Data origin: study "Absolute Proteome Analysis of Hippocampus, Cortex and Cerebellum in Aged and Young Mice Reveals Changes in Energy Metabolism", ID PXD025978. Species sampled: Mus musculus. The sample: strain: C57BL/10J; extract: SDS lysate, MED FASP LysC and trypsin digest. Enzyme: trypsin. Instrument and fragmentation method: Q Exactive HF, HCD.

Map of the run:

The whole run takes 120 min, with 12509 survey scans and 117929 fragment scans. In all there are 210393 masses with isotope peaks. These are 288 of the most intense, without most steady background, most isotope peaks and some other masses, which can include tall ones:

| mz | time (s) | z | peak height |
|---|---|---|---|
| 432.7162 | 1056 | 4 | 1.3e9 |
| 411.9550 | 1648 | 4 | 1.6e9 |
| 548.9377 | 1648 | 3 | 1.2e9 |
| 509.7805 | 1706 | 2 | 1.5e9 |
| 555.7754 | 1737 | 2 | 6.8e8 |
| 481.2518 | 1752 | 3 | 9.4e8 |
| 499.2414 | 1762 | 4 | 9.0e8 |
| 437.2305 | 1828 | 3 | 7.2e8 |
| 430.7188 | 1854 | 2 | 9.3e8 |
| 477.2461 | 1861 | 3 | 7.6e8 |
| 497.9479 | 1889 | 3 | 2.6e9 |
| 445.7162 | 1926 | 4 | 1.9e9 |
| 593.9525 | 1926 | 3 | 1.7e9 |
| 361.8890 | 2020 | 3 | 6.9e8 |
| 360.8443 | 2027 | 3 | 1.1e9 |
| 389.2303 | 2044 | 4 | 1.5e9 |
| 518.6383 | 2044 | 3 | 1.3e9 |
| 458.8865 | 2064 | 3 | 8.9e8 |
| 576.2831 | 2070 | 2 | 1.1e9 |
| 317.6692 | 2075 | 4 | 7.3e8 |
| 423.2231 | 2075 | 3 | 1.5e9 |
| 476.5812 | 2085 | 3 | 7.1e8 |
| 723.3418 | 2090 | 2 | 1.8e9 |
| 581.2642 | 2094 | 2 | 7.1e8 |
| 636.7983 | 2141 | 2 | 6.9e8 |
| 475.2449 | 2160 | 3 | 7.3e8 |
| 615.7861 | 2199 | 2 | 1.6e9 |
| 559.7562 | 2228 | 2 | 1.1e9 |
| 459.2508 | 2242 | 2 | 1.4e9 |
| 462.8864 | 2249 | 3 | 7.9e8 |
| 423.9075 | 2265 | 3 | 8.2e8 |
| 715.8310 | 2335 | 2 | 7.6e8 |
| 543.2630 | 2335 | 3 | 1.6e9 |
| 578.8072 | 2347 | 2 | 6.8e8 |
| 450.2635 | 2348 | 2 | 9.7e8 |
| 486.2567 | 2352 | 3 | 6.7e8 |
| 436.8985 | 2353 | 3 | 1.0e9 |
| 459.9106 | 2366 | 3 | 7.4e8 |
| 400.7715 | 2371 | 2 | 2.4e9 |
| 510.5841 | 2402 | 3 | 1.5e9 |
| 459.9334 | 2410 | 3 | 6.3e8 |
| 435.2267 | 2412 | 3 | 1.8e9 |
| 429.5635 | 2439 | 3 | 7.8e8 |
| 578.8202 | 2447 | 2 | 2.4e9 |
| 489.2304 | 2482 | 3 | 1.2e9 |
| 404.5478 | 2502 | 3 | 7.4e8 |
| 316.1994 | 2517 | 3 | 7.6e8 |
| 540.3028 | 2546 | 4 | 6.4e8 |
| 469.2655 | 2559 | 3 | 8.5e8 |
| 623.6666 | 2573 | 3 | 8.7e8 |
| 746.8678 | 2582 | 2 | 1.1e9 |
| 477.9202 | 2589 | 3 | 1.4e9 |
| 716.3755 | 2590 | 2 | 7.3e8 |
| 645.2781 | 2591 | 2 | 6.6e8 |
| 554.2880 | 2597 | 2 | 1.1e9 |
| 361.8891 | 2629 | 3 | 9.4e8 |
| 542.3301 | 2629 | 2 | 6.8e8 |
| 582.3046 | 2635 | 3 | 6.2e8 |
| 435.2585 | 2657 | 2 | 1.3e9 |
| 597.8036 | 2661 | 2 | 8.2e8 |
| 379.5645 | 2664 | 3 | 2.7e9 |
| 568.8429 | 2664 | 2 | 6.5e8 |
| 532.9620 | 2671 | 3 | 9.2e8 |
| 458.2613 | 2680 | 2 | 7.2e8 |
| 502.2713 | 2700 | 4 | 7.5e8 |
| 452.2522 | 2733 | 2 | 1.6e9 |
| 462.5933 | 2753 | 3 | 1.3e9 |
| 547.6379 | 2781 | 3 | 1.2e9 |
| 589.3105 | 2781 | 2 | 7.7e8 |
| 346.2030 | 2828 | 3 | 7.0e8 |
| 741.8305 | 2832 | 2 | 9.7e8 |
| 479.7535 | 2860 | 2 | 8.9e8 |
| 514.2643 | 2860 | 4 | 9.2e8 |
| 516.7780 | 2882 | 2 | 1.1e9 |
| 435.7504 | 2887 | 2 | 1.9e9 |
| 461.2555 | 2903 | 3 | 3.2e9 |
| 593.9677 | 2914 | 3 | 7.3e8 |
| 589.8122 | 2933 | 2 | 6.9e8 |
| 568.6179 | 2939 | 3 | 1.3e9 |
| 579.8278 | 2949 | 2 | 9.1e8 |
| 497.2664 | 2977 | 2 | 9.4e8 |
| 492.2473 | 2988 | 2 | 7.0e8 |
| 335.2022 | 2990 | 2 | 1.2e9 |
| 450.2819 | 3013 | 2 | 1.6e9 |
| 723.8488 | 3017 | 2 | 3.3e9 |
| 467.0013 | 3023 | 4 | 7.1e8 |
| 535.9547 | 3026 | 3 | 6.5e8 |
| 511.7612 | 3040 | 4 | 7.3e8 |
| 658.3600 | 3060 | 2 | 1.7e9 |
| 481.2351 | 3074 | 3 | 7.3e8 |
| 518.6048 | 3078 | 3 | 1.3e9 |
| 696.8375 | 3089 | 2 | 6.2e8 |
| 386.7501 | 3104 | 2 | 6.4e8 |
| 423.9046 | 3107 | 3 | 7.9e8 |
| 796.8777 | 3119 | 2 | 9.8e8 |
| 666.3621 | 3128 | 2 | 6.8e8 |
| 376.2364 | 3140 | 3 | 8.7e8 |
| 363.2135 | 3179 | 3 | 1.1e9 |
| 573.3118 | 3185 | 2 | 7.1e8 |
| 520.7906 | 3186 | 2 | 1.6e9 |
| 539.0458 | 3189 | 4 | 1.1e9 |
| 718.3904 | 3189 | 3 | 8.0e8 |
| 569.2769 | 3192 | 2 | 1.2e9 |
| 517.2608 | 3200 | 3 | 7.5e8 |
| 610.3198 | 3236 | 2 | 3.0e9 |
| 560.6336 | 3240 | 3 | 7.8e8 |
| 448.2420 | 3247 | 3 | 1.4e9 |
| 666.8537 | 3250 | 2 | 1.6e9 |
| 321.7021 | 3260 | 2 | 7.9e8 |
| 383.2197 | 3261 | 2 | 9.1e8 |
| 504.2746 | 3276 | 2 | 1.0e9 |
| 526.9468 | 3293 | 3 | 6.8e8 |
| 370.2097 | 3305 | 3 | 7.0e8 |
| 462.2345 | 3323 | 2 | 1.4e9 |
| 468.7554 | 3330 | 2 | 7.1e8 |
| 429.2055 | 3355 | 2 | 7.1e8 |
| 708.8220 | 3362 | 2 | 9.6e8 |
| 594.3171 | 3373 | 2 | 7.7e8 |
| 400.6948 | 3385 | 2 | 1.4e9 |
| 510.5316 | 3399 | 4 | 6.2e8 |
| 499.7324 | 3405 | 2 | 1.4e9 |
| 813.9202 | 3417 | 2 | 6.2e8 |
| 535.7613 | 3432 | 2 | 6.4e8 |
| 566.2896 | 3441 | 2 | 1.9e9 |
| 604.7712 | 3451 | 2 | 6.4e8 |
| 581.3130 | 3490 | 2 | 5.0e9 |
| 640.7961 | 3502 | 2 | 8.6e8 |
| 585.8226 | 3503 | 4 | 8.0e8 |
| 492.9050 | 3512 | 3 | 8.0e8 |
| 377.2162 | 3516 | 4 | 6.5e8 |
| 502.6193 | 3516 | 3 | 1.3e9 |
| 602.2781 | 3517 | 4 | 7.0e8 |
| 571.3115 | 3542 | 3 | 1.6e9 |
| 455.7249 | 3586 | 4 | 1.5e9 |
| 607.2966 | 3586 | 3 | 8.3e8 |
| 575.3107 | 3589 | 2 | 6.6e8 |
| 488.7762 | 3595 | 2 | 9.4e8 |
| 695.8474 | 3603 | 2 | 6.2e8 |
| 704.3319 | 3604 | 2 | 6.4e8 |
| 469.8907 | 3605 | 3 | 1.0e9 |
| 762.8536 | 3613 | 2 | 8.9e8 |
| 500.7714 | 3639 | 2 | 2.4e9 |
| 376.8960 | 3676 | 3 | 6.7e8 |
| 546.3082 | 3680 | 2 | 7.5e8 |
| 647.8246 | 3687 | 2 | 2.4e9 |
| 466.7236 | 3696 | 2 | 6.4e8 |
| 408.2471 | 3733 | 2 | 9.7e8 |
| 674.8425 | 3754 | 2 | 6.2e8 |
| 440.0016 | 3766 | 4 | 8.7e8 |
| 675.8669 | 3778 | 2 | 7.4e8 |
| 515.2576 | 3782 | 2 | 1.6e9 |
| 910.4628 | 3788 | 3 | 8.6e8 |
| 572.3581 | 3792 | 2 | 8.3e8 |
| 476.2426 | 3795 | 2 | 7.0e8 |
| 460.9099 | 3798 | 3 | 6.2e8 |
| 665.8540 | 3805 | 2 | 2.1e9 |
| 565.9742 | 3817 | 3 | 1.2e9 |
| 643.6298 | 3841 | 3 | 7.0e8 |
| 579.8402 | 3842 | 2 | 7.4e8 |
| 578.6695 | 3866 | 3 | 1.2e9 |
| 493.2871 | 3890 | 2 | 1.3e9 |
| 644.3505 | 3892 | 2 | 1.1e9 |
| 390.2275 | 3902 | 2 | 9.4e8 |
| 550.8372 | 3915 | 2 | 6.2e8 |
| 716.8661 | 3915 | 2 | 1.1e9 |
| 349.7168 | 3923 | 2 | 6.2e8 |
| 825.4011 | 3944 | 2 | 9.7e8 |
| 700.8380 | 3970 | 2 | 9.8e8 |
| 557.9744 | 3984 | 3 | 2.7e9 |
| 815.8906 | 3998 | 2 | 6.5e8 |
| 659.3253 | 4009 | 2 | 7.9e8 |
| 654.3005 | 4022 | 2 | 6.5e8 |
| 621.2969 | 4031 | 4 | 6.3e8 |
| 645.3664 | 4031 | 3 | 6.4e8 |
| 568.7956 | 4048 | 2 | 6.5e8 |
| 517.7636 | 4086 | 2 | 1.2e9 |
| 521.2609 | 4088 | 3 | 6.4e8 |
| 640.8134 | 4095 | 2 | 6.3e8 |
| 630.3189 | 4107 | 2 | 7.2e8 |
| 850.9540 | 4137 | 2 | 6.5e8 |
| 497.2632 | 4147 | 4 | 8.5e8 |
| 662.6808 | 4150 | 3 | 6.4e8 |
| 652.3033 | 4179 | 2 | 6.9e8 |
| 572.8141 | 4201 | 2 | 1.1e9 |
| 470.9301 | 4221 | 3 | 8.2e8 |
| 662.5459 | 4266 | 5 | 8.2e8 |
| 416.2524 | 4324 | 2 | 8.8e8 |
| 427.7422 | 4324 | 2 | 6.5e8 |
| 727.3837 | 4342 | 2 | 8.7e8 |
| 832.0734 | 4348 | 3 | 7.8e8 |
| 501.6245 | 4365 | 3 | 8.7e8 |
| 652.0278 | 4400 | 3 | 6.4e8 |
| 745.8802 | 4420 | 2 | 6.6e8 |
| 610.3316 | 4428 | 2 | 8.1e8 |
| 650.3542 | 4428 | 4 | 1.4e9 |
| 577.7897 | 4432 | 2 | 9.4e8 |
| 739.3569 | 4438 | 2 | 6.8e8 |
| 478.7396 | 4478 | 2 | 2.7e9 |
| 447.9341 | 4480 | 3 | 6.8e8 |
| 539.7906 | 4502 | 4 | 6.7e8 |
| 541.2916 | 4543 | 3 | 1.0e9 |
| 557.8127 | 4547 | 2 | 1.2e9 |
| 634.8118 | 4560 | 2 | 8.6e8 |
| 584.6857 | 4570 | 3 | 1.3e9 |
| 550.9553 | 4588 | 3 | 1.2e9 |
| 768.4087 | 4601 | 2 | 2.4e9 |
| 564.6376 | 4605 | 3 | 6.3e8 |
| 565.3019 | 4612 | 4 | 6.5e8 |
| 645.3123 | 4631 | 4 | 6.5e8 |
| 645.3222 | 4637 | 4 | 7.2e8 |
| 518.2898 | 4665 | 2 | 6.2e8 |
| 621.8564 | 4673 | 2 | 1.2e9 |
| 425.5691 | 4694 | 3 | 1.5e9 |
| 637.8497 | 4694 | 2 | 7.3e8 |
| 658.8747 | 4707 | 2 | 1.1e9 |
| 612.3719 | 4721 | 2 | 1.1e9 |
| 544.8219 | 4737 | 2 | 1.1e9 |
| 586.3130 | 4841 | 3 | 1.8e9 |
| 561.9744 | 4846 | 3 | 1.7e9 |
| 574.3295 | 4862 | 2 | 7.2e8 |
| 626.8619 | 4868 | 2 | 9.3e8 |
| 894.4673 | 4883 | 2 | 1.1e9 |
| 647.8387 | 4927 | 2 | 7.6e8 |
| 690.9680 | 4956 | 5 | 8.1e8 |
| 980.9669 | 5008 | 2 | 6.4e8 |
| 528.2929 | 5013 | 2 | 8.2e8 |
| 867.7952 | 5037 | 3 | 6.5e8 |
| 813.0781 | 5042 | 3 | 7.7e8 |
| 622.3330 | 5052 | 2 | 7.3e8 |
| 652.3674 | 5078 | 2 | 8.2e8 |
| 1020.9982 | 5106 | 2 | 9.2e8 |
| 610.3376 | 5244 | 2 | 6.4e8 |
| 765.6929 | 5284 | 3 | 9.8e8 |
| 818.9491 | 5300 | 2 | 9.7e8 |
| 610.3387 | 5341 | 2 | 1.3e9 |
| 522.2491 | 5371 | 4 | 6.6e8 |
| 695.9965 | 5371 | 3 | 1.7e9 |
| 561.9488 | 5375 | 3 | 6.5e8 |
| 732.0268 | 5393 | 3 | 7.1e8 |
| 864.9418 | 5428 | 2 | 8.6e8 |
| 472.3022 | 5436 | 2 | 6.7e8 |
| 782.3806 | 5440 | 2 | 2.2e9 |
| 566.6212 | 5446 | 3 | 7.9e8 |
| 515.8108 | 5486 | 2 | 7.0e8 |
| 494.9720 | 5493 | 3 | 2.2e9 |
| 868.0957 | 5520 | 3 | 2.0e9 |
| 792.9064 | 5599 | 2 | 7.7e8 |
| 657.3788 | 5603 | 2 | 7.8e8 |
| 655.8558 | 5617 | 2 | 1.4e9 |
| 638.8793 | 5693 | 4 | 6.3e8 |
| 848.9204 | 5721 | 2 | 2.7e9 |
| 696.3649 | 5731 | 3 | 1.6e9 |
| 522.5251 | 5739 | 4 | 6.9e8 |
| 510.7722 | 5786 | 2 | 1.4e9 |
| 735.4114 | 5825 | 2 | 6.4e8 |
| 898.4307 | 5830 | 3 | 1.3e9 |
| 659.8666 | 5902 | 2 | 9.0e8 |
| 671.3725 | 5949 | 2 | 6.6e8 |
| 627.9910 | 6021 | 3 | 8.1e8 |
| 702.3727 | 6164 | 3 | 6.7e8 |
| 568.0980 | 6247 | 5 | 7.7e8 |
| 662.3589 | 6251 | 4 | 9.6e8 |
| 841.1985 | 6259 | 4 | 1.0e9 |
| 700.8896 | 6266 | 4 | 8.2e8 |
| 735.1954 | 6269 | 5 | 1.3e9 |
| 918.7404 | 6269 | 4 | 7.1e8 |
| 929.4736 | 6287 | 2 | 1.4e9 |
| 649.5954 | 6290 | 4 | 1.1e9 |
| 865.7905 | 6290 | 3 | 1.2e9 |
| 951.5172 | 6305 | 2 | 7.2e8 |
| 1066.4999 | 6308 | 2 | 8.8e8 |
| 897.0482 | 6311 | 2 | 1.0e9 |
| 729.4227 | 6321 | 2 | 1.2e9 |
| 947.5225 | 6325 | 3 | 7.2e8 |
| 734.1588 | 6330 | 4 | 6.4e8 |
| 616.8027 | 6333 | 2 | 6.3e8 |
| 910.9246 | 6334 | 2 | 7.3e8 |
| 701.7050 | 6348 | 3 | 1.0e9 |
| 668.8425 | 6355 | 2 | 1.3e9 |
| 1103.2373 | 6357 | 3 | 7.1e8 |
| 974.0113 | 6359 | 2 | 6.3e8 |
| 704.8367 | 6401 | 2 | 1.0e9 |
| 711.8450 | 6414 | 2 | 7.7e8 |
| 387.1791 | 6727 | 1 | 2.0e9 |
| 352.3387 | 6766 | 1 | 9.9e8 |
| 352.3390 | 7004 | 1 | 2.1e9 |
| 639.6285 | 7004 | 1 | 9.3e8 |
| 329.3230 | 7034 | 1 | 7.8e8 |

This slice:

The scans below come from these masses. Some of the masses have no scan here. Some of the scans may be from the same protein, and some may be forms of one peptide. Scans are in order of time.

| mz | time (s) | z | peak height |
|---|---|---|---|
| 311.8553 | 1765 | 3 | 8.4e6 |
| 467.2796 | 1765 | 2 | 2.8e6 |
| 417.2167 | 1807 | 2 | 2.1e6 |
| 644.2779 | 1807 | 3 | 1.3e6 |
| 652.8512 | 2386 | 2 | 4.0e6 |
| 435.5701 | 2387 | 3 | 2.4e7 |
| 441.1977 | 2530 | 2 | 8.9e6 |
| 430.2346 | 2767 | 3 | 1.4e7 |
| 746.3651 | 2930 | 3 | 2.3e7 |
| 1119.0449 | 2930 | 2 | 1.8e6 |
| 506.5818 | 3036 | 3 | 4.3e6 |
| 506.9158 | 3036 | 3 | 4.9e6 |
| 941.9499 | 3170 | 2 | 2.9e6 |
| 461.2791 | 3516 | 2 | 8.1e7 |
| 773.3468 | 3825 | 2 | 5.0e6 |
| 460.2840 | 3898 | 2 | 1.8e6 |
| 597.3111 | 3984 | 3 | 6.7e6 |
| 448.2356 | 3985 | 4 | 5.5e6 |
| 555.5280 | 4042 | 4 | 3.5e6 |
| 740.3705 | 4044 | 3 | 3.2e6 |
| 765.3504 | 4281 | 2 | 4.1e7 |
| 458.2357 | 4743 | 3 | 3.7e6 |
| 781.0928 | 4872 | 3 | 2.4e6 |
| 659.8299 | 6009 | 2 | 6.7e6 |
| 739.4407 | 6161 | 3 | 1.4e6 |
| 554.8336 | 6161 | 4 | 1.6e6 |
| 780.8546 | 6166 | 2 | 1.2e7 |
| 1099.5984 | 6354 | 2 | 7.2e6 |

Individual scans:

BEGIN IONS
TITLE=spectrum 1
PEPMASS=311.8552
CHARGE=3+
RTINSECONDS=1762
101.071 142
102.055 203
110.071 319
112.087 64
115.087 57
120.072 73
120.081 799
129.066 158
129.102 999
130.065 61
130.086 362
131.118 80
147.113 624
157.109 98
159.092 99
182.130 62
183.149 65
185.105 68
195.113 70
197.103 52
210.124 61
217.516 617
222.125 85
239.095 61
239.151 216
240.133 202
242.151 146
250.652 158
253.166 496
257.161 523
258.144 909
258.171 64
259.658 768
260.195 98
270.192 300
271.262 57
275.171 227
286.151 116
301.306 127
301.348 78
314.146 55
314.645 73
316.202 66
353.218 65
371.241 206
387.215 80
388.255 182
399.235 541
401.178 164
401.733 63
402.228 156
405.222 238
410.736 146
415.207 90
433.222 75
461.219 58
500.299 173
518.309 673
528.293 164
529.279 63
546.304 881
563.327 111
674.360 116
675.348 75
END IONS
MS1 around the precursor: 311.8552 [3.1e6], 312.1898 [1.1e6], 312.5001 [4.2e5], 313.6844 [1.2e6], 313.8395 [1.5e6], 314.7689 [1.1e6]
Assignment: IREFIQK
Conf.: 0.98
Matched peaks: 101.071 = imm(Q), 102.055 = imm(E), 112.087 = imm(R-NH3), 120.081 = imm(F), 129.102 = y1-H2O, 130.086 = y1-NH3, 147.113 = y1, 222.125 = y5+++, 242.151 = internal IQ, 253.166 = b2-NH3, 257.161 = y2-H2O, 258.144 = y2-NH3, 270.192 = b2, 275.171 = y2, 286.151 = internal RE, 371.241 = a3, 388.255 = y3, 399.235 = b3, 401.733 = y6-H2O++, 402.228 = y6-NH3++, 410.736 = y6++, 415.207 = internal REF-H2O, 433.222 = internal REF, 518.309 = a4, 528.293 = b4-H2O, 529.279 = b4-NH3, 546.304 = b4

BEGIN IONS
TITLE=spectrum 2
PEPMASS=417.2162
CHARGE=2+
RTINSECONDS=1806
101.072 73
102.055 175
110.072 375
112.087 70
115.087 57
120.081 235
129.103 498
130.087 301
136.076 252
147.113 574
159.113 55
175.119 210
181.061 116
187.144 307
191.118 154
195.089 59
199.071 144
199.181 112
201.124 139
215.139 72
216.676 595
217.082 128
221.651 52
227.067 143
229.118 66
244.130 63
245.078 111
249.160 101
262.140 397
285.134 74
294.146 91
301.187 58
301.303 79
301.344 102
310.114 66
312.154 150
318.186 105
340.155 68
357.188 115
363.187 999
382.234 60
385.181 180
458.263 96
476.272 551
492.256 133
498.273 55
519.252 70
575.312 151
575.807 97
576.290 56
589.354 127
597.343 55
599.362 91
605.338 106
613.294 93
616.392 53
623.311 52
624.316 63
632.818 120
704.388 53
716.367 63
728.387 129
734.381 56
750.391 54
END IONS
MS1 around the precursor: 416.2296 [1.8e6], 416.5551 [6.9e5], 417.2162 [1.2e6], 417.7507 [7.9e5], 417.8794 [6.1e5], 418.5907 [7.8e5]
Assignment: EDIITDK
Conf.: 0.99
Matched peaks: 102.055 = a1, 129.103 = y1-H2O, 130.087 = y1-NH3, 147.113 = y1, 217.082 = a2, 227.067 = b2-H2O, 244.130 = y2-H2O, 245.078 = b2, 262.140 = y2, 340.155 = b3-H2O, 363.187 = y3, 458.263 = y4-H2O, 476.272 = y4, 589.354 = y5, 704.388 = y6

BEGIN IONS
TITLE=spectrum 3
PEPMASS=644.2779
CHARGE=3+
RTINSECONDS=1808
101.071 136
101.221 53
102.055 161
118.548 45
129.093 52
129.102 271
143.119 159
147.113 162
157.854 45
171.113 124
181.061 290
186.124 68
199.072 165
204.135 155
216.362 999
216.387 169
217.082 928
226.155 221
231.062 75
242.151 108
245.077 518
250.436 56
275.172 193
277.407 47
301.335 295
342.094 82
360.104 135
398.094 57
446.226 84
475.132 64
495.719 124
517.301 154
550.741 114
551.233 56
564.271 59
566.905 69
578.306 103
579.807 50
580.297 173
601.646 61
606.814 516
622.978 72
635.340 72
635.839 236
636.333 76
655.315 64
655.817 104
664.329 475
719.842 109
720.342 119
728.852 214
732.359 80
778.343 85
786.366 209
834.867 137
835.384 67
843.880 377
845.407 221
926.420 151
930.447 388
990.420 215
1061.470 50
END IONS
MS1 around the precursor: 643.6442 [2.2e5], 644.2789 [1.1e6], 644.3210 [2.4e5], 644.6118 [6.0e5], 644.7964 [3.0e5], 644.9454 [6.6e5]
Assignment: DEDDEN[+0.9840]GPKPNSDLEAGK
Conf.: 0.99
Matched peaks: 102.055 = imm(E), 129.102 = y1-H2O, 147.113 = y1, 186.124 = y2-H2O, 204.135 = y2, 217.082 = a2, 226.155 = internal PK, 231.062 = internal DD, 245.077 = b2, 275.172 = y3, 342.094 = b3-H2O, 360.104 = b3, 475.132 = b4, 517.301 = y5, 578.306 = y11++, 606.814 = y12++, 655.315 = y13-H2O++, 655.817 = y13-NH3++, 664.329 = y13++, 719.842 = y14-H2O++, 720.342 = y14-NH3++, 728.852 = y14++, 786.366 = y15++, 834.867 = y16-H2O++, 843.880 = y16++, 930.447 = y9

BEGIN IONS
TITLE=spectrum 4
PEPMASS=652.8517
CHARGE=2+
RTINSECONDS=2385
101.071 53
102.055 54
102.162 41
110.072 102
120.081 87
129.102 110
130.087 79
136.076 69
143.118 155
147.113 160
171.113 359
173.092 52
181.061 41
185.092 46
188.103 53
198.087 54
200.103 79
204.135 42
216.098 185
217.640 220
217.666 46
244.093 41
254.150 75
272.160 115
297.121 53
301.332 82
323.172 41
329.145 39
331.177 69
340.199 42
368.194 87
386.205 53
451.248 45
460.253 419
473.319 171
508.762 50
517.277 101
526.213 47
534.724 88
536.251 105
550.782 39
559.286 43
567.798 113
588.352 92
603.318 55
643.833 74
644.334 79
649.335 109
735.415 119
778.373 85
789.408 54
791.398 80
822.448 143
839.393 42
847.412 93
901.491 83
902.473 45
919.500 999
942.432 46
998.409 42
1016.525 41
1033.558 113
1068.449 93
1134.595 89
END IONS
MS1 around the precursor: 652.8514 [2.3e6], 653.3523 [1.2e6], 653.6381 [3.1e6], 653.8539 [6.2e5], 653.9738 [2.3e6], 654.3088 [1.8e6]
Assignment: VATNPSFDGRLK
Conf.: 0.99
Matched peaks: 120.081 = imm(F), 129.102 = y1-H2O, 130.087 = y1-NH3, 143.118 = a2, 147.113 = y1, 171.113 = b2, 173.092 = internal AT, 185.092 = internal PS, 188.103 = internal TN-CO, 198.087 = internal TN-H2O, 216.098 = internal TN, 254.150 = b3-H2O, 272.160 = b3, 368.194 = b4-H2O, 386.205 = b4, 451.248 = y8-H2O++, 460.253 = y8++, 473.319 = y4, 508.762 = y9-NH3++, 517.277 = y9++, 559.286 = y10-NH3++, 567.798 = y10++, 588.352 = y5, 603.318 = y11++, 644.334 = p-NH3++, 735.415 = y6, 822.448 = y7, 901.491 = y8-H2O, 902.473 = y8-NH3, 919.500 = y8, 1016.525 = y9-NH3, 1033.558 = y9, 1134.595 = y10

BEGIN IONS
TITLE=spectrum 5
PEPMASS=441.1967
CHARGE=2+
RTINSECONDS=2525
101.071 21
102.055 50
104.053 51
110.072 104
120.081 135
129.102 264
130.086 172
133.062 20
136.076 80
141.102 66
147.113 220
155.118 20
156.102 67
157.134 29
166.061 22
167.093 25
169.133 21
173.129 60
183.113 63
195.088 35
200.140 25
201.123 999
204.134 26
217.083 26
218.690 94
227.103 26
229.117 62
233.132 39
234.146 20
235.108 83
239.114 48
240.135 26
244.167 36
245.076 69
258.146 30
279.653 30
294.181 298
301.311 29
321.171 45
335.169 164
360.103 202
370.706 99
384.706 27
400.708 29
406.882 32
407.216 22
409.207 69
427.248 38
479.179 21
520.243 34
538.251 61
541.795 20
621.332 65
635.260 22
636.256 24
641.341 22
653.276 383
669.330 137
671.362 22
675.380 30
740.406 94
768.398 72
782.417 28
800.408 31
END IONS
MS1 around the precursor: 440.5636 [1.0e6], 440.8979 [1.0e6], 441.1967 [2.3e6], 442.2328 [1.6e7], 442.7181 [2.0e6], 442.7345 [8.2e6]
Assignment: DIDEDFK
Conf.: 0.99
Matched peaks: 102.055 = imm(E), 120.081 = imm(F), 129.102 = y1-H2O, 130.086 = y1-NH3, 147.113 = y1, 201.123 = a2, 217.083 = internal DE-CO, 229.117 = b2, 245.076 = internal DE, 294.181 = y2, 360.103 = internal DED, 409.207 = y3, 520.243 = y4-H2O, 538.251 = y4, 635.260 = y5-H2O, 636.256 = y5-NH3, 653.276 = y5

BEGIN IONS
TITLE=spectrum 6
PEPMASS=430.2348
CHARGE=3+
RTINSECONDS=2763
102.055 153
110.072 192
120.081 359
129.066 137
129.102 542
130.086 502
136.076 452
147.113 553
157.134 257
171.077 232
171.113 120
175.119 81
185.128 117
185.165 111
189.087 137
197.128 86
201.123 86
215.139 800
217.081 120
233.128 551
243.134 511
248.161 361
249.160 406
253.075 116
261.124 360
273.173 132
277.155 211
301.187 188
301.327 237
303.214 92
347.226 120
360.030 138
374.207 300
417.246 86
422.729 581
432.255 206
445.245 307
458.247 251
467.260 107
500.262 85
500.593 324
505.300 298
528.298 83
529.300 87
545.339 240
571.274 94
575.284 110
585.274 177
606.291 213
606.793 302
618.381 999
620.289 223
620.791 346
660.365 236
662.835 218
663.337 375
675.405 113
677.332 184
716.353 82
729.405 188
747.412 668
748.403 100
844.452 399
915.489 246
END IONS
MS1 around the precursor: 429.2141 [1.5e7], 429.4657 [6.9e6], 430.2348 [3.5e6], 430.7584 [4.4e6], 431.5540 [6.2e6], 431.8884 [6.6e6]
Assignment: PYIAPSDLERK
Conf.: 0.99
Matched peaks: 102.055 = imm(E), 129.102 = y1-H2O, 130.086 = y1-NH3, 136.076 = imm(Y), 147.113 = y1, 233.128 = a2, 261.124 = b2, 273.173 = y4++, 303.214 = y2, 374.207 = b3, 422.729 = y7++, 432.255 = y3, 445.245 = b4, 458.247 = y8++, 545.339 = y4, 660.365 = y5, 844.452 = y7, 915.489 = y8

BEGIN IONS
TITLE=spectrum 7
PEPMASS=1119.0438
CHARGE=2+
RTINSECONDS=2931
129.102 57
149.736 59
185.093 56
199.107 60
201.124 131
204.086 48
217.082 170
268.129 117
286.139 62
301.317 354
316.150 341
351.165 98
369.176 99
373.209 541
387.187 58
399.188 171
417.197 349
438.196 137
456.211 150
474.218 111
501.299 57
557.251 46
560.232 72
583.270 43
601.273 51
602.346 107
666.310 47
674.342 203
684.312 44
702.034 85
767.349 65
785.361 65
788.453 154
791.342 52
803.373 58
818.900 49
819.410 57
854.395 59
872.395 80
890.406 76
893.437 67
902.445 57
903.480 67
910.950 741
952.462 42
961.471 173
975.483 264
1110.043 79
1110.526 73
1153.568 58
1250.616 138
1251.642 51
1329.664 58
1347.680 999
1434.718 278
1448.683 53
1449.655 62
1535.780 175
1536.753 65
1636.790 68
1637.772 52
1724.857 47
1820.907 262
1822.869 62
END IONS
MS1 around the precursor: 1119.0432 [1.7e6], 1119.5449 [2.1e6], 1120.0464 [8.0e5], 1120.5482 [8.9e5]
Assignment: TDVTPSTTSPPSYDSVTKPEK
Conf.: 0.99
Matched peaks: 129.102 = y1-H2O, 185.093 = internal PS, 199.107 = internal TP, 201.124 = internal VT, 217.082 = b2, 268.129 = internal TPS-H2O, 286.139 = internal TPS, 316.150 = b3, 369.176 = internal SPPS, 373.209 = y3, 387.187 = internal TPST, 399.188 = b4-H2O, 417.197 = b4, 474.218 = internal PSTTS, 501.299 = y4, 560.232 = internal PPSYD, 583.270 = b6-H2O, 601.273 = b6, 602.346 = y5, 674.342 = y12++, 684.312 = b7-H2O, 785.361 = b8-H2O, 788.453 = y7, 803.373 = b8, 818.900 = y15++, 872.395 = b9-H2O, 890.406 = b9, 902.445 = y17-NH3++, 903.480 = y8, 910.950 = y17++, 952.462 = y18-H2O++, 961.471 = y18++, 1110.043 = p-H2O++, 1110.526 = p-NH3++, 1153.568 = y10, 1250.616 = y11, 1329.664 = y12-H2O, 1347.680 = y12, 1434.718 = y13, 1449.655 = b14, 1535.780 = y14, 1636.790 = y15, 1820.907 = y17

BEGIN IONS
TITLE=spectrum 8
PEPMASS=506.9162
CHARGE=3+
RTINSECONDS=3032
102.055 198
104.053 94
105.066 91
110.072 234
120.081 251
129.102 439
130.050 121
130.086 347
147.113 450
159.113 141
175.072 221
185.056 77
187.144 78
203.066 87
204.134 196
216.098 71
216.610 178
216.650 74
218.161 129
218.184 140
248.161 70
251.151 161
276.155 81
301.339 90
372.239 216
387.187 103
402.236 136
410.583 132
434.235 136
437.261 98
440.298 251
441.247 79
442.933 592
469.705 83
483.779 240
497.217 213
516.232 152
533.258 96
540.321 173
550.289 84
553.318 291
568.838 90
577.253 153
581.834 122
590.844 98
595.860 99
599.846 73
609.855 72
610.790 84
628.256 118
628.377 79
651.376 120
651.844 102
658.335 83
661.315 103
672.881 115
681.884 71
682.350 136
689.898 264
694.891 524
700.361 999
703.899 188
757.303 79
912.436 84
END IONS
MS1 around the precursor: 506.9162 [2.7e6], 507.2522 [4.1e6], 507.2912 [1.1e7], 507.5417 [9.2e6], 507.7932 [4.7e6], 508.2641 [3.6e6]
Assignment: DSCISNHTTIEIGK with an M+1 precursor
Conf.: 0.80
Alternatives: other [0.20]
Matched peaks: 102.055 = imm(E), 110.072 = imm(H), 129.102 = y1-H2O, 130.086 = y1-NH3, 147.113 = y1, 159.113 = y3++, 175.072 = a2, 185.056 = b2-H2O, 203.066 = b2, 204.134 = y2, 550.289 = y10++, 658.335 = y12++

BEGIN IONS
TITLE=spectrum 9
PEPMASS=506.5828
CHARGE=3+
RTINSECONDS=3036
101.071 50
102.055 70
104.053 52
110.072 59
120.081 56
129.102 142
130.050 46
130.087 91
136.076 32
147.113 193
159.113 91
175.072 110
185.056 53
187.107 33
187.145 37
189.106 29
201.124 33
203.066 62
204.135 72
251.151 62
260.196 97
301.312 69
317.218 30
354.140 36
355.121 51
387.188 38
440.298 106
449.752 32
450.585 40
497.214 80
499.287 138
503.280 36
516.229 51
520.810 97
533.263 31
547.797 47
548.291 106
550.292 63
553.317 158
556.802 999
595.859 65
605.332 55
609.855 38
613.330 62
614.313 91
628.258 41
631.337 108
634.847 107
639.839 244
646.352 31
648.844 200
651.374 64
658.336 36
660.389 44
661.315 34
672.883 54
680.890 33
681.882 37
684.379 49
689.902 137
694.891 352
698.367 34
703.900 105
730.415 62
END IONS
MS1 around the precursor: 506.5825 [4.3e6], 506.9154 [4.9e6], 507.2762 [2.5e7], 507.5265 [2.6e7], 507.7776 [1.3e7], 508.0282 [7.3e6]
Assignment: DSCISNHTTIEIGK
Conf.: 0.99
Matched peaks: 102.055 = imm(E), 110.072 = imm(H), 129.102 = y1-H2O, 130.087 = y1-NH3, 147.113 = y1, 159.113 = y3++, 175.072 = a2, 185.056 = b2-H2O, 187.107 = y2-NH3, 203.066 = b2, 204.135 = y2, 317.218 = y3, 449.752 = y8++, 550.292 = y10++, 658.336 = y12++, 660.389 = y6
Looks chimeric with: RLIGRTWNDPSVQQDIK, 4+, precursor 507.28. Ions: 260.196 = y2, 440.298 = b4, 503.280 = y4, 631.337 = y5, 730.415 = y6

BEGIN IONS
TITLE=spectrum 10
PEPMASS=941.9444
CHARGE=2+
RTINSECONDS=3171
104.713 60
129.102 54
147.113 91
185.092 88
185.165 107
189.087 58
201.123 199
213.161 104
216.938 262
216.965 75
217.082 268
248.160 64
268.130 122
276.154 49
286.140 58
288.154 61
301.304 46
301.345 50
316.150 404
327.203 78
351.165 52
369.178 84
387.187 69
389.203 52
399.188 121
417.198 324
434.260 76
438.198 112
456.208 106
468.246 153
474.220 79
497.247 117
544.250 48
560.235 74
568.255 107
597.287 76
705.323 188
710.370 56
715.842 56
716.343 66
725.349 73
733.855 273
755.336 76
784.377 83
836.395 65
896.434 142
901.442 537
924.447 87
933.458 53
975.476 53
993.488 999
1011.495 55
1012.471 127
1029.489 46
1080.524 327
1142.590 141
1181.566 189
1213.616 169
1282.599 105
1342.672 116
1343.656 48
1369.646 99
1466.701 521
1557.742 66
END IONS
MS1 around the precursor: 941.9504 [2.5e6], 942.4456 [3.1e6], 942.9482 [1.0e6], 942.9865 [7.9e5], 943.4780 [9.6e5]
Relative to scan 7, this peptide measures about 354.20 Da lighter. Recurring here: scan 7's b2, b3 and b4. Moved by the same mass, divided by the ion's charge: scan 7's y7 to 434.260 (y4 here), y11 to 896.434 (y8 here), y12 to 993.488 (y9 here), y12++ to 497.247 (y9++ here), y13 to 1080.524 (y10 here).
Assignment: TDVTPSTTSPPSYDSVTK
Conf.: 0.90
Matched peaks: 129.102 = y1-H2O, 147.113 = y1, 185.092 = internal PS, 189.087 = a2, 201.123 = internal VT, 217.082 = b2, 248.160 = y2, 268.130 = internal TPS-H2O, 286.140 = internal TPS, 288.154 = a3, 316.150 = b3, 369.178 = internal SPPS, 387.187 = internal TPST, 389.203 = a4, 399.188 = b4-H2O, 417.198 = b4, 434.260 = y4, 474.220 = internal PSTTS, 497.247 = y9++, 560.235 = internal PPSYD, 733.855 = y14++, 784.377 = y15++, 896.434 = y8, 975.476 = y9-H2O, 993.488 = y9, 1080.524 = y10, 1181.566 = y11, 1369.646 = y13, 1466.701 = y14

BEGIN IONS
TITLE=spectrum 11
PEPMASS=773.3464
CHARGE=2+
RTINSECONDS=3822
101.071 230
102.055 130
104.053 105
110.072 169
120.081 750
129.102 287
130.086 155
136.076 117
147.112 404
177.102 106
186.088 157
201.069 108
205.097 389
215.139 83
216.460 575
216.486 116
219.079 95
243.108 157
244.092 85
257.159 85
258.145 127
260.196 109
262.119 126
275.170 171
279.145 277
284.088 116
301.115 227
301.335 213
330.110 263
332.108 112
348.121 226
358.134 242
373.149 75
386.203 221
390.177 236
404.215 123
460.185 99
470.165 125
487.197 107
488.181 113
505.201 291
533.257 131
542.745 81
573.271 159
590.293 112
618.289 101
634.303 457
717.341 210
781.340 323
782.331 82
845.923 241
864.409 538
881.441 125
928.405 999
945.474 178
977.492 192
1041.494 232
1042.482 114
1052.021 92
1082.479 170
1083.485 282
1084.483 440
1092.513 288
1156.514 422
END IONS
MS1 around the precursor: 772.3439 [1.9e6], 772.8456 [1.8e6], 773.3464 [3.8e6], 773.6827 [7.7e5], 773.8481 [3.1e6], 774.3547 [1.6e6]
Assignment: FGGQDIFM[+15.9949]TEEQK
Conf.: 0.99
Matched peaks: 101.071 = imm(Q), 102.055 = imm(E), 104.053 = imm(M), 120.081 = imm(F), 129.102 = y1-H2O, 130.086 = y1-NH3, 147.112 = y1, 177.102 = a2, 186.088 = internal GQ, 205.097 = b2, 243.108 = internal GGQ, 244.092 = internal QD, 257.159 = y2-H2O, 258.145 = y2-NH3, 262.119 = b3, 275.170 = y2, 301.115 = internal GQD, 358.134 = internal GGQD, 373.149 = b4-NH3, 386.203 = y3-H2O, 390.177 = b4, 404.215 = y3, 487.197 = b5-H2O, 488.181 = b5-NH3, 505.201 = b5, 533.257 = y4, 590.293 = a6, 618.289 = b6, 634.303 = y5, 717.341 = y6-CH4SO, 781.340 = y6, 864.409 = y7-CH4SO, 928.405 = y7, 977.492 = y8-CH4SO, 1041.494 = y8, 1092.513 = y9-CH4SO, 1156.514 = y9

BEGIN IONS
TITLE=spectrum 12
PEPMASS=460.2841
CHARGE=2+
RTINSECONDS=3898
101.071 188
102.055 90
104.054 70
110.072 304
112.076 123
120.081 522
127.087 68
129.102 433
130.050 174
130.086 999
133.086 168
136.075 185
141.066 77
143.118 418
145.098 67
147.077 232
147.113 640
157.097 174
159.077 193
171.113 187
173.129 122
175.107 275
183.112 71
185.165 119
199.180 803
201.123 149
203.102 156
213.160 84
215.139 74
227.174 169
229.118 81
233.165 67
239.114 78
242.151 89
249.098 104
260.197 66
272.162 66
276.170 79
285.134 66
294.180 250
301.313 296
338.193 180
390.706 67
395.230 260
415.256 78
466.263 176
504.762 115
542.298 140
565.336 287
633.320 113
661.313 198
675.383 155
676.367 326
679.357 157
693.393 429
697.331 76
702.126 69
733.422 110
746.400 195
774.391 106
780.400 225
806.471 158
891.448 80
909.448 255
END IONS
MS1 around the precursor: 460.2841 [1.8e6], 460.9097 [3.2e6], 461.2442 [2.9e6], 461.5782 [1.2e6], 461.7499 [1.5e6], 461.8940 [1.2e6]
Assignment: LLQVATFK
Conf.: 0.99
Matched peaks: 101.071 = imm(Q), 120.081 = imm(F), 129.102 = y1-H2O, 130.086 = y1-NH3, 143.118 = internal VA-CO, 147.113 = y1, 171.113 = internal VA, 199.180 = a2, 227.174 = b2, 242.151 = internal LQ, 272.162 = internal VAT, 276.170 = y2-H2O, 294.180 = y2, 338.193 = y6-H2O++, 395.230 = y3, 466.263 = y4, 565.336 = y5, 675.383 = y6-H2O, 676.367 = y6-NH3, 693.393 = y6, 806.471 = y7

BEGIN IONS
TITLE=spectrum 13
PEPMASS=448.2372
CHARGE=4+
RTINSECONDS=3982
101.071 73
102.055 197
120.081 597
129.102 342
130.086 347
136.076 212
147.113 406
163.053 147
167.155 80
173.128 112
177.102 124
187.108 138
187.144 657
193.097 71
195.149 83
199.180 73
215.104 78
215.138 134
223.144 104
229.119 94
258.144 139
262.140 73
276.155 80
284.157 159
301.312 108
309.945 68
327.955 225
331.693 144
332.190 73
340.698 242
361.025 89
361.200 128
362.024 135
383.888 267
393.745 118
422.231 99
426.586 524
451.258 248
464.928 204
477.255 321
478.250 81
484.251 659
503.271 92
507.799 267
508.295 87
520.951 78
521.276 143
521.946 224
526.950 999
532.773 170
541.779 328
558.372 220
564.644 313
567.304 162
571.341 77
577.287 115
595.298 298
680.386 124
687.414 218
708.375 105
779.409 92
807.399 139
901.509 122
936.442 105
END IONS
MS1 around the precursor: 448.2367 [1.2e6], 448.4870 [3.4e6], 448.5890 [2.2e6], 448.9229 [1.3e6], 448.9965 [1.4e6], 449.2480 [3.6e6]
Assignment: GFRFSLEGSRLTYEK
Conf.: 0.90
Matched peaks: 102.055 = imm(E), 120.081 = imm(F), 129.102 = y1-H2O, 130.086 = y1-NH3, 136.076 = imm(Y), 147.113 = y1, 177.102 = a2, 258.144 = y2-H2O, 276.155 = y2, 361.200 = b3, 477.255 = y8++, 532.773 = y9-H2O++, 541.779 = y9++, 567.304 = a5, 577.287 = b5-H2O, 595.298 = b5, 680.386 = a6, 708.375 = b6

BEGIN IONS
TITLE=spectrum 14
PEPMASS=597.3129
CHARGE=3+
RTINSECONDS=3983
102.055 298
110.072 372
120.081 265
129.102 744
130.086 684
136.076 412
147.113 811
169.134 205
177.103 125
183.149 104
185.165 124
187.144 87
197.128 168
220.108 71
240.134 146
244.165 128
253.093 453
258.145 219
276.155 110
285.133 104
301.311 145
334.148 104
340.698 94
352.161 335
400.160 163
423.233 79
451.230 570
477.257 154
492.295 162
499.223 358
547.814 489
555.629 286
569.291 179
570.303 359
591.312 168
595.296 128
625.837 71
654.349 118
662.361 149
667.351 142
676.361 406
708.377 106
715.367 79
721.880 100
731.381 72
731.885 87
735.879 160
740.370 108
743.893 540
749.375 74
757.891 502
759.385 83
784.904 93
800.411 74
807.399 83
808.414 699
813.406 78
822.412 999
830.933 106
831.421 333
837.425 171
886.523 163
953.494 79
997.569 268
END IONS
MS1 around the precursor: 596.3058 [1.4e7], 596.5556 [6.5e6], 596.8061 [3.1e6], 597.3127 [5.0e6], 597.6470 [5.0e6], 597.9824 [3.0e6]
Same neutral mass as scan 13, at another charge and at about the same time. The peaks in common include scan 13's b5, b6, y1, y2 and y8++.
Assignment: GFRFSLEGSRLTYEK
Conf.: 0.99
Matched peaks: 102.055 = imm(E), 120.081 = imm(F), 129.102 = y1-H2O, 130.086 = y1-NH3, 136.076 = imm(Y), 147.113 = y1, 177.103 = a2, 258.145 = y2-H2O, 276.155 = y2, 477.257 = y8++, 569.291 = b10++, 591.312 = p-H2O+++, 595.296 = b5, 625.837 = b11++, 667.351 = b12-H2O++, 676.361 = b12++, 708.377 = b6, 715.367 = y12++, 749.375 = b13-NH3++, 757.891 = b13++, 784.904 = y13-NH3++, 813.406 = b14-H2O++, 822.412 = b14++, 837.425 = b7, 953.494 = y8

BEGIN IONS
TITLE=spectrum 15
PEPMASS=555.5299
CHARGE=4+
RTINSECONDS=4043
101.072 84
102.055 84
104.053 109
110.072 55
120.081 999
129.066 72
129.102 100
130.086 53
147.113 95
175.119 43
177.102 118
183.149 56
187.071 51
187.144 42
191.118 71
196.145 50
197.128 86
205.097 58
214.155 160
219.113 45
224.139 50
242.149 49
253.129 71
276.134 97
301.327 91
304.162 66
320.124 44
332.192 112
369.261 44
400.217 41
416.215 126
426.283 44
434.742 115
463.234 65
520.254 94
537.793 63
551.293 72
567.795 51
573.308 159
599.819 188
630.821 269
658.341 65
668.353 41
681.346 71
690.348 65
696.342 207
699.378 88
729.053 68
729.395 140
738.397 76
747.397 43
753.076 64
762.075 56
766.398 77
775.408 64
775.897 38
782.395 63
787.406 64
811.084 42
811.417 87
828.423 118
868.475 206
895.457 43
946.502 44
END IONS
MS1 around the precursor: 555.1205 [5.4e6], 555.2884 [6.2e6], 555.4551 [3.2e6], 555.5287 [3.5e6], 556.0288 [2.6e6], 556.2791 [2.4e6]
Assignment: RVLGESGEMDALRIQMEER
Conf.: 0.99
Matched peaks: 101.072 = imm(Q), 102.055 = imm(E), 104.053 = imm(M), 120.081 = b2-NH3++, 175.119 = y1, 304.162 = y2, 369.261 = b3, 426.283 = b4, 537.793 = y8++, 573.308 = y9++, 630.821 = y10++, 696.342 = y11++, 699.378 = b7, 828.423 = b8

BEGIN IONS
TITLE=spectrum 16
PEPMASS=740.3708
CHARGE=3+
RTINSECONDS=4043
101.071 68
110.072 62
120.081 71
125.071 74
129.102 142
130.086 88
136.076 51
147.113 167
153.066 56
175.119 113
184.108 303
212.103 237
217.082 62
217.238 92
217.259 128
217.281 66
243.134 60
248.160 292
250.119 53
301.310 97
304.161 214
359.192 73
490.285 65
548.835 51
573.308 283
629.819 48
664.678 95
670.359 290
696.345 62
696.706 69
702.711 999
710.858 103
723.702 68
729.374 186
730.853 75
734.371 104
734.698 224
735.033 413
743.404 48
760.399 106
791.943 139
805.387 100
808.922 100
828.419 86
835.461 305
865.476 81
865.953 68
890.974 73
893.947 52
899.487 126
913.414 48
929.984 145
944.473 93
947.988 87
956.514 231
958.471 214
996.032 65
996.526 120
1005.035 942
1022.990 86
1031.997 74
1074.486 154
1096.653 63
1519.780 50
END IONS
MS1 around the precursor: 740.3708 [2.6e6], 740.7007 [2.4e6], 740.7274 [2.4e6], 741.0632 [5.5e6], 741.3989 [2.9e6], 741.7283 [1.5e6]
The same neutral mass as scan 15, in a different charge state and at about the same time. Shared peaks include that scan's b8, y1, y2, y9++ and y11++.
Assignment: RVLGESGEMDALRIQMEER
Conf.: 0.90
Matched peaks: 101.071 = imm(Q), 120.081 = b2-NH3++, 175.119 = y1, 304.161 = y2, 573.308 = y9++, 696.345 = y11++, 734.371 = p-H2O+++, 734.698 = p-NH3+++, 735.033 = p-NH3+++ 13C, 805.387 = y6, 828.419 = b8, 893.947 = b16++, 958.471 = b17++, 1022.990 = b18++, 1031.997 = y18++, 1074.486 = b10

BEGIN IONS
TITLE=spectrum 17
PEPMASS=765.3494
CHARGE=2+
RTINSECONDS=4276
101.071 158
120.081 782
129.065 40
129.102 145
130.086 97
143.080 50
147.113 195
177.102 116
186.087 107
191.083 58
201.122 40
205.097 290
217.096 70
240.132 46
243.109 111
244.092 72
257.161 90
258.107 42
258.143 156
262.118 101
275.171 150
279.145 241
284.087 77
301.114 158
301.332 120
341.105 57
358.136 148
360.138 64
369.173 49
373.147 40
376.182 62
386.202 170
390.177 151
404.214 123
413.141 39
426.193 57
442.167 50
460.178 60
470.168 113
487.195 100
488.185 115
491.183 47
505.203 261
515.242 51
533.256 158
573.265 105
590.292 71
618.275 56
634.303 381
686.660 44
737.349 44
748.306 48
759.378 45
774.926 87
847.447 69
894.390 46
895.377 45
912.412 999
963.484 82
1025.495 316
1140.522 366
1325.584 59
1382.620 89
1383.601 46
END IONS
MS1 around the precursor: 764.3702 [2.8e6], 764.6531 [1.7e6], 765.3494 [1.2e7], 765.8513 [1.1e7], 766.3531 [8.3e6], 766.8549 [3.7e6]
Relative to scan 11, the neutral mass is about 15.99 Da lighter. The peaks in common include scan 11's b3, b4, b5, y1, y2, y3, y4 and y5. Moved by the same mass: that scan's y7 to 912.412, y8 to 1025.495, y9 to 1140.522.
Assignment: FGGQDIFMTEEQK
Conf.: 0.99
Matched peaks: 101.071 = imm(Q), 120.081 = imm(F), 129.102 = y1-H2O, 130.086 = y1-NH3, 147.113 = y1, 177.102 = a2, 186.087 = internal GQ, 205.097 = b2, 243.109 = internal GGQ, 244.092 = internal QD, 257.161 = y2-H2O, 258.107 = internal EQ, 258.143 = y2-NH3, 262.118 = b3, 275.171 = y2, 301.114 = internal GQD, 358.136 = internal GGQD, 360.138 = internal TEE, 373.147 = b4-NH3, 386.202 = y3-H2O, 390.177 = b4, 404.214 = y3, 487.195 = b5-H2O, 491.183 = internal MTEE, 505.203 = b5, 515.242 = y4-H2O, 533.256 = y4, 634.303 = y5, 895.377 = y7-NH3, 912.412 = y7, 1025.495 = y8, 1140.522 = y9, 1382.620 = y12

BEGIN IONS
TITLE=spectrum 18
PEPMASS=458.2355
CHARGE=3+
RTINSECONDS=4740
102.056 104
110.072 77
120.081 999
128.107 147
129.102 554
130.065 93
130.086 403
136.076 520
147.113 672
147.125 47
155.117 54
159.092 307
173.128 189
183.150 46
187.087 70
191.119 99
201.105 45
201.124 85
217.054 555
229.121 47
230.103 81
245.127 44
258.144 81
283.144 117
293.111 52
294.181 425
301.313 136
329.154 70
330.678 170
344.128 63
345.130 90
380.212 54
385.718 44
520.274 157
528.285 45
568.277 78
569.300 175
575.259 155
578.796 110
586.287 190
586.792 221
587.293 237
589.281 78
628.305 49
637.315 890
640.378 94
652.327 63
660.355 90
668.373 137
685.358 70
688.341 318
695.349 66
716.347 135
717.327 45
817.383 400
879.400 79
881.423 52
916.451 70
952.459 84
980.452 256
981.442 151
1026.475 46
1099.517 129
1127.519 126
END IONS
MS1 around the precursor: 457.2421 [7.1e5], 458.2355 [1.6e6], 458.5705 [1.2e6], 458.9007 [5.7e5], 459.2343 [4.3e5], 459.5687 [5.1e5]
Assignment: VTCRDLVEYFK
Conf.: 0.99
Matched peaks: 102.056 = imm(E), 120.081 = imm(F), 129.102 = y1-H2O, 130.086 = y1-NH3, 136.076 = imm(Y), 147.113 = y1, 173.128 = a2, 201.124 = b2, 293.111 = internal EY, 294.181 = y2, 568.277 = y4-H2O, 575.259 = b5, 586.287 = y4, 586.792 = y9++, 587.293 = y9++ 13C, 628.305 = y10-H2O++, 637.315 = y10++, 685.358 = y5, 688.341 = b6, 916.451 = b8

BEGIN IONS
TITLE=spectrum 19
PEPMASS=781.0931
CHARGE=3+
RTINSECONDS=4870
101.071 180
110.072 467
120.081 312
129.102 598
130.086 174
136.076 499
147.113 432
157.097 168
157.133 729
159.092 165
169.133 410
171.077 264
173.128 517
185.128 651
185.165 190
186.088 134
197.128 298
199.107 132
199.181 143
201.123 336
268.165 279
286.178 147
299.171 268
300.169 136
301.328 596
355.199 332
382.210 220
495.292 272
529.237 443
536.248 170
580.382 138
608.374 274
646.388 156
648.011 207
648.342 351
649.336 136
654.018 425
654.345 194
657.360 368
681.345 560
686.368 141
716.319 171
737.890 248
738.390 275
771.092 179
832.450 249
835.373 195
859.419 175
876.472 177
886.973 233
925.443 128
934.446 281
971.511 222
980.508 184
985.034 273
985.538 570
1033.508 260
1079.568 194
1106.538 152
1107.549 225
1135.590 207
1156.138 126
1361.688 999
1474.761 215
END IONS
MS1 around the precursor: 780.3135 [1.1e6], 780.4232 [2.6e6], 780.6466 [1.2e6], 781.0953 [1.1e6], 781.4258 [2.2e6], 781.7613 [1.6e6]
Assignment: ALTSPVGQLLPEGTTTETEIRK
Conf.: 0.90
Matched peaks: 101.071 = imm(Q), 129.102 = y1-H2O, 130.086 = y1-NH3, 147.113 = y1, 157.133 = a2, 185.128 = b2, 268.165 = b3-H2O, 286.178 = b3, 299.171 = internal GQL, 355.199 = b4-H2O, 382.210 = internal PVGQ, 495.292 = internal PVGQL, 608.374 = internal PVGQLL, 646.388 = y5, 681.345 = y12++, 737.890 = y13++, 738.390 = y13++ 13C, 876.472 = y7, 886.973 = y16++, 985.034 = y18++, 985.538 = y18++ 13C, 1135.590 = y10, 1361.688 = y12, 1474.761 = y13

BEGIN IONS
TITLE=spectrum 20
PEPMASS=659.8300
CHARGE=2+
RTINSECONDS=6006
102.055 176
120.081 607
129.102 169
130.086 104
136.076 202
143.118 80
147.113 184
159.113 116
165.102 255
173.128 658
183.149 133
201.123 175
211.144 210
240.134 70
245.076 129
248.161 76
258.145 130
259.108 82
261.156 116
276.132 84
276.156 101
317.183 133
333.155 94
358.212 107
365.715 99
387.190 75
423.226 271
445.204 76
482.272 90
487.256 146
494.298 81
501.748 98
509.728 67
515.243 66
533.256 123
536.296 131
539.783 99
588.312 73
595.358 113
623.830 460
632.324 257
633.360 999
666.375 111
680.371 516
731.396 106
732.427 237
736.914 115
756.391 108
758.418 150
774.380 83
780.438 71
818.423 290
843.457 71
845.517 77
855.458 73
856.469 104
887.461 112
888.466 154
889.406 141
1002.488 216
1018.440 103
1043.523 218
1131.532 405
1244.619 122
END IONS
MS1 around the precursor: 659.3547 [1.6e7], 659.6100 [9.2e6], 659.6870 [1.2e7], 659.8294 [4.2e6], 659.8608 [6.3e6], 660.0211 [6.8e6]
Assignment: FQGMVFDFVTK
Conf.: 0.99
Matched peaks: 120.081 = imm(F), 129.102 = y1-H2O, 130.086 = y1-NH3, 147.113 = y1, 248.161 = y2, 259.108 = b2-NH3, 276.132 = b2, 333.155 = b3, 494.298 = y4, 756.391 = y6, 855.458 = y7, 1043.523 = y9

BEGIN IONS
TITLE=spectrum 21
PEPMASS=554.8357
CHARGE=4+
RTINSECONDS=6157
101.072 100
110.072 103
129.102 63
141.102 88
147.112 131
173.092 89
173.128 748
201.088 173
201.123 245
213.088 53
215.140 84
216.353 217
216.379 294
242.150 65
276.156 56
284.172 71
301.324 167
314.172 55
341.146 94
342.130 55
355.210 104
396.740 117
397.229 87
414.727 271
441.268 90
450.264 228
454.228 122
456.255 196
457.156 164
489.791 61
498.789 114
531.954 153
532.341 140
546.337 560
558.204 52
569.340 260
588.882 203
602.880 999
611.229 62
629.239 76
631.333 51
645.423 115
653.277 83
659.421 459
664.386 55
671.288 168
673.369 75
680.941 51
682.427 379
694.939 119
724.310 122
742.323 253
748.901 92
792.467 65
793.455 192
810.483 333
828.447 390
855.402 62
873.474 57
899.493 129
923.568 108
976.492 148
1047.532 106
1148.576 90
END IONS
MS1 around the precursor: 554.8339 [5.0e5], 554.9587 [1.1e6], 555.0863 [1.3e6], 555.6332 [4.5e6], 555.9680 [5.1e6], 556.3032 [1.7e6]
Assignment: RELRNLVPLLLAPENLVEK
Conf.: 0.90
Matched peaks: 129.102 = y1-H2O, 147.112 = y1, 276.156 = y2, 341.146 = internal PEN, 414.727 = y7++, 441.268 = b7++, 454.228 = internal PENL, 489.791 = b8++, 546.337 = b9++, 602.880 = b10++, 659.421 = b11++, 694.939 = b12++, 828.447 = y7
Looks chimeric with: APDEDTLIQLLTHAK, 3+, precursor 555.63. Ions: 355.210 = y3, 456.255 = y4, 569.340 = y5, 629.239 = b6, 682.427 = y6, 742.323 = b7, 810.483 = y7, 923.568 = y8

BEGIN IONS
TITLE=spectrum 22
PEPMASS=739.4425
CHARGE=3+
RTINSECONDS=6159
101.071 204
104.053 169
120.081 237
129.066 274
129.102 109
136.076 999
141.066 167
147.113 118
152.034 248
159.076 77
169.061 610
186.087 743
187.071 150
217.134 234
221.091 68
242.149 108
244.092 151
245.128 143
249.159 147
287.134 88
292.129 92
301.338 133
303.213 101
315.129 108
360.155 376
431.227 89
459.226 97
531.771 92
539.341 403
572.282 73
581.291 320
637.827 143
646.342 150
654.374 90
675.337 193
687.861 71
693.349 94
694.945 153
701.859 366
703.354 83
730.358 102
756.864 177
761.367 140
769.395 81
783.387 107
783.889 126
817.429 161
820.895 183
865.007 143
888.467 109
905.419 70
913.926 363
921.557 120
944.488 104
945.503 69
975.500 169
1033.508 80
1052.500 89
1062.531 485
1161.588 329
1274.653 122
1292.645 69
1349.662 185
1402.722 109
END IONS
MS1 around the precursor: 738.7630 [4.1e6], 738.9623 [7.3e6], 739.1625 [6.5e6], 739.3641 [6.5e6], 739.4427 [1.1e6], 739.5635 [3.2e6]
Assignment: RELRNLVPLLLAPENLVEK
Conf.: 0.60
Alternatives: other [0.40]
Matched peaks: 129.102 = y1-H2O, 147.113 = y1, 694.945 = b12++, 865.007 = b15++, 921.557 = b16++
Looks chimeric with: GQPFDVGPRYTQLQYIGEGAYGMVSSAYDHVRK, 5+, precursor 738.76. Ions: 186.087 = b2, 303.213 = y2, 539.341 = y4, 817.429 = y6, 888.467 = y7, 975.500 = y8, 1062.531 = y9, 1292.645 = y11, 1349.662 = y12

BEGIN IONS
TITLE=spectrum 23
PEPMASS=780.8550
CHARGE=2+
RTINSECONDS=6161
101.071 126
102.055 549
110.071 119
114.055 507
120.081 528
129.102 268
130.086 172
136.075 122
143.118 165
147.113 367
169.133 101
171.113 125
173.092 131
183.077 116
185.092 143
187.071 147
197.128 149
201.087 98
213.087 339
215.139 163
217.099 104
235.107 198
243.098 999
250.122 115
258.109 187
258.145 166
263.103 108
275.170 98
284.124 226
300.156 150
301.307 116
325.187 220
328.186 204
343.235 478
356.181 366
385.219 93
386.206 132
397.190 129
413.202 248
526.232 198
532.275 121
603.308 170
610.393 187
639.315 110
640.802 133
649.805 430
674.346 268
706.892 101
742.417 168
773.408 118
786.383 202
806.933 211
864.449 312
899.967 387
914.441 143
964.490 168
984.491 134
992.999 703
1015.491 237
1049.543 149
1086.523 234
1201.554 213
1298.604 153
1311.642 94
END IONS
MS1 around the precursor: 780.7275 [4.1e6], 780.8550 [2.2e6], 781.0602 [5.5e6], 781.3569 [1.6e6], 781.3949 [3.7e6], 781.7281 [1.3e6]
Assignment: FDPDATQFIEFCK
Conf.: 0.99
Matched peaks: 101.071 = imm(Q), 102.055 = imm(E), 120.081 = imm(F), 129.102 = y1-H2O, 130.086 = y1-NH3, 147.113 = y1, 235.107 = a2, 250.122 = y2, 263.103 = b2, 284.124 = internal PDA, 397.190 = y3, 526.232 = y4, 639.315 = y5, 640.802 = y11-H2O++, 649.805 = y11++, 786.383 = y6, 914.441 = y7, 1015.491 = y8, 1086.523 = y9, 1201.554 = y10, 1298.604 = y11

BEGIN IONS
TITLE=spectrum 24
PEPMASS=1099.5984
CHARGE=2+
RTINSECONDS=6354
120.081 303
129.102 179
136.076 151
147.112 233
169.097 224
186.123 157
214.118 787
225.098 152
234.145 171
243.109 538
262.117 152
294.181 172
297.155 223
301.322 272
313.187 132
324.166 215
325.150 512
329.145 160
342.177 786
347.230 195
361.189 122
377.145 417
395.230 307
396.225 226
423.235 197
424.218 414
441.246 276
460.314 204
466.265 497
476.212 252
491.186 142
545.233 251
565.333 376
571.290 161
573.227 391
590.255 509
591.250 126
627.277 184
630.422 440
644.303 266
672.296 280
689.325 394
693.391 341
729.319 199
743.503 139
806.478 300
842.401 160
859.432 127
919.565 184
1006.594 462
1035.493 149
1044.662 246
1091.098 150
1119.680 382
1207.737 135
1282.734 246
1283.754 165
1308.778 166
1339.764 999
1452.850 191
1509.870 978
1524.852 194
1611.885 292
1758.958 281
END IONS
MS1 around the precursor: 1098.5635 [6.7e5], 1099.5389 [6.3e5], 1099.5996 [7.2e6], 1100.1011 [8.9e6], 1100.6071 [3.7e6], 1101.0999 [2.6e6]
Against scan 12, the neutral mass is about 1278.63 Da heavier. The peaks in common include that scan's y1, y2, y3, y4, y5, y6 and y7.
Assignment: VNFDNVGLGYLSLLQVATFK
Conf.: 0.99
Matched peaks: 120.081 = imm(F), 129.102 = y1-H2O, 136.076 = imm(Y), 147.112 = y1, 186.123 = a2, 214.118 = b2, 262.117 = internal NF, 294.181 = y2, 329.145 = internal DNV, 361.189 = b3, 377.145 = internal NFD, 395.230 = y3, 466.265 = y4, 476.212 = b4, 491.186 = internal NFDN, 565.333 = y5, 573.227 = b5-NH3, 590.255 = b5, 672.296 = b6-NH3, 689.325 = b6, 693.391 = y6, 729.319 = b7-NH3, 806.478 = y7, 842.401 = b8-NH3, 859.432 = b8, 919.565 = y8, 1006.594 = y9, 1091.098 = p-NH3++, 1119.680 = y10, 1282.734 = y11, 1339.764 = y12, 1452.850 = y13, 1509.870 = y14

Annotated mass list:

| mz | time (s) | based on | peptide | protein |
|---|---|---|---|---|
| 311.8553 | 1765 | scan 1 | IREFIQK | Scn2a (or a close relative) |
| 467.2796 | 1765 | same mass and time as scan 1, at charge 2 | IREFIQK | Scn2a (or a close relative) |
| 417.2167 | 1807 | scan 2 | EDIITDK | Scn2a |
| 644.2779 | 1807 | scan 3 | DEDDEN[+0.9840]GPKPNSDLEAGK | Scn2a |
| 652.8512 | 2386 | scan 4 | VATNPSFDGRLK | Atl2 |
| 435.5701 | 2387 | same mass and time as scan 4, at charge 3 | VATNPSFDGRLK | Atl2 |
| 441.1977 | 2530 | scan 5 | DIDEDFK | Atl2 |
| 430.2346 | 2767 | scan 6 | PYIAPSDLERK | Atl2 |
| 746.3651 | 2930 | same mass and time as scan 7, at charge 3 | TDVTPSTTSPPSYDSVTKPEK | Scn2a |
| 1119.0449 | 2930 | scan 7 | TDVTPSTTSPPSYDSVTKPEK | Scn2a |
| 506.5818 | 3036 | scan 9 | DSCISNHTTIEIGK | Scn2a |
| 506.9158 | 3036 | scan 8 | DSCISNHTTIEIGK with an M+1 precursor (uncertain) | Scn2a, if the peptide is right |
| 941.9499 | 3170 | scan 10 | TDVTPSTTSPPSYDSVTK | Scn2a |
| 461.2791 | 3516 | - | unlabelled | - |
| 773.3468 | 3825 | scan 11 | FGGQDIFM[+15.9949]TEEQK | Scn2a (or a close relative) |
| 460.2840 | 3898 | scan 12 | LLQVATFK | Scn2a (or a close relative) |
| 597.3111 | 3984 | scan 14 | GFRFSLEGSRLTYEK | Scn2a |
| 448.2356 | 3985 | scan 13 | GFRFSLEGSRLTYEK | Scn2a |
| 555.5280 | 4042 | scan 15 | RVLGESGEMDALRIQMEER | Scn2a (or a close relative) |
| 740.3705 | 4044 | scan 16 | RVLGESGEMDALRIQMEER | Scn2a (or a close relative) |
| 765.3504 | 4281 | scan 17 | FGGQDIFMTEEQK | Scn2a (or a close relative) |
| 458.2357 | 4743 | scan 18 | VTCRDLVEYFK | Atl2 |
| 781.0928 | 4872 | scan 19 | ALTSPVGQLLPEGTTTETEIRK | Scn2a |
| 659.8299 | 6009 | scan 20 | FQGMVFDFVTK | Scn2a |
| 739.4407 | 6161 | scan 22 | RELRNLVPLLLAPENLVEK (uncertain) | Atl2, if the peptide is right |
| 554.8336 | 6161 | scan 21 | RELRNLVPLLLAPENLVEK | Atl2 |
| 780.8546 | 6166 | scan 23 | FDPDATQFIEFCK | Scn2a (or a close relative) |
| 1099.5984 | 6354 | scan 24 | VNFDNVGLGYLSLLQVATFK | Scn2a (or a close relative) |

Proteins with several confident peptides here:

- Scans 1, 2, 3, 7, 9, 10, 11, 12, 13, 14, 15, 16, 17, 19, 20, 23 and 24: 14 peptides of Sodium channel protein type 2 subunit alpha (Scn2a, B1AWN6). These scans cover residues 43-60, 536-550, 662-683, 1022-1028, 1051-1064, 1404-1423, 1484-1496, 1521-1531, 1806-1818, 1865-1883, 1948-1954 and 1964-1984 of its 2006 residues. 6 of the peptides could also come from a close relative. Scan 8 may belong here too.
- Scans 4, 5, 6, 18 and 21: 5 peptides of Atlastin-2 (Atl2, Q6PA06). These scans cover residues 303-340, 347-357 and 407-417 of its 583 residues. Scan 22 may belong here too.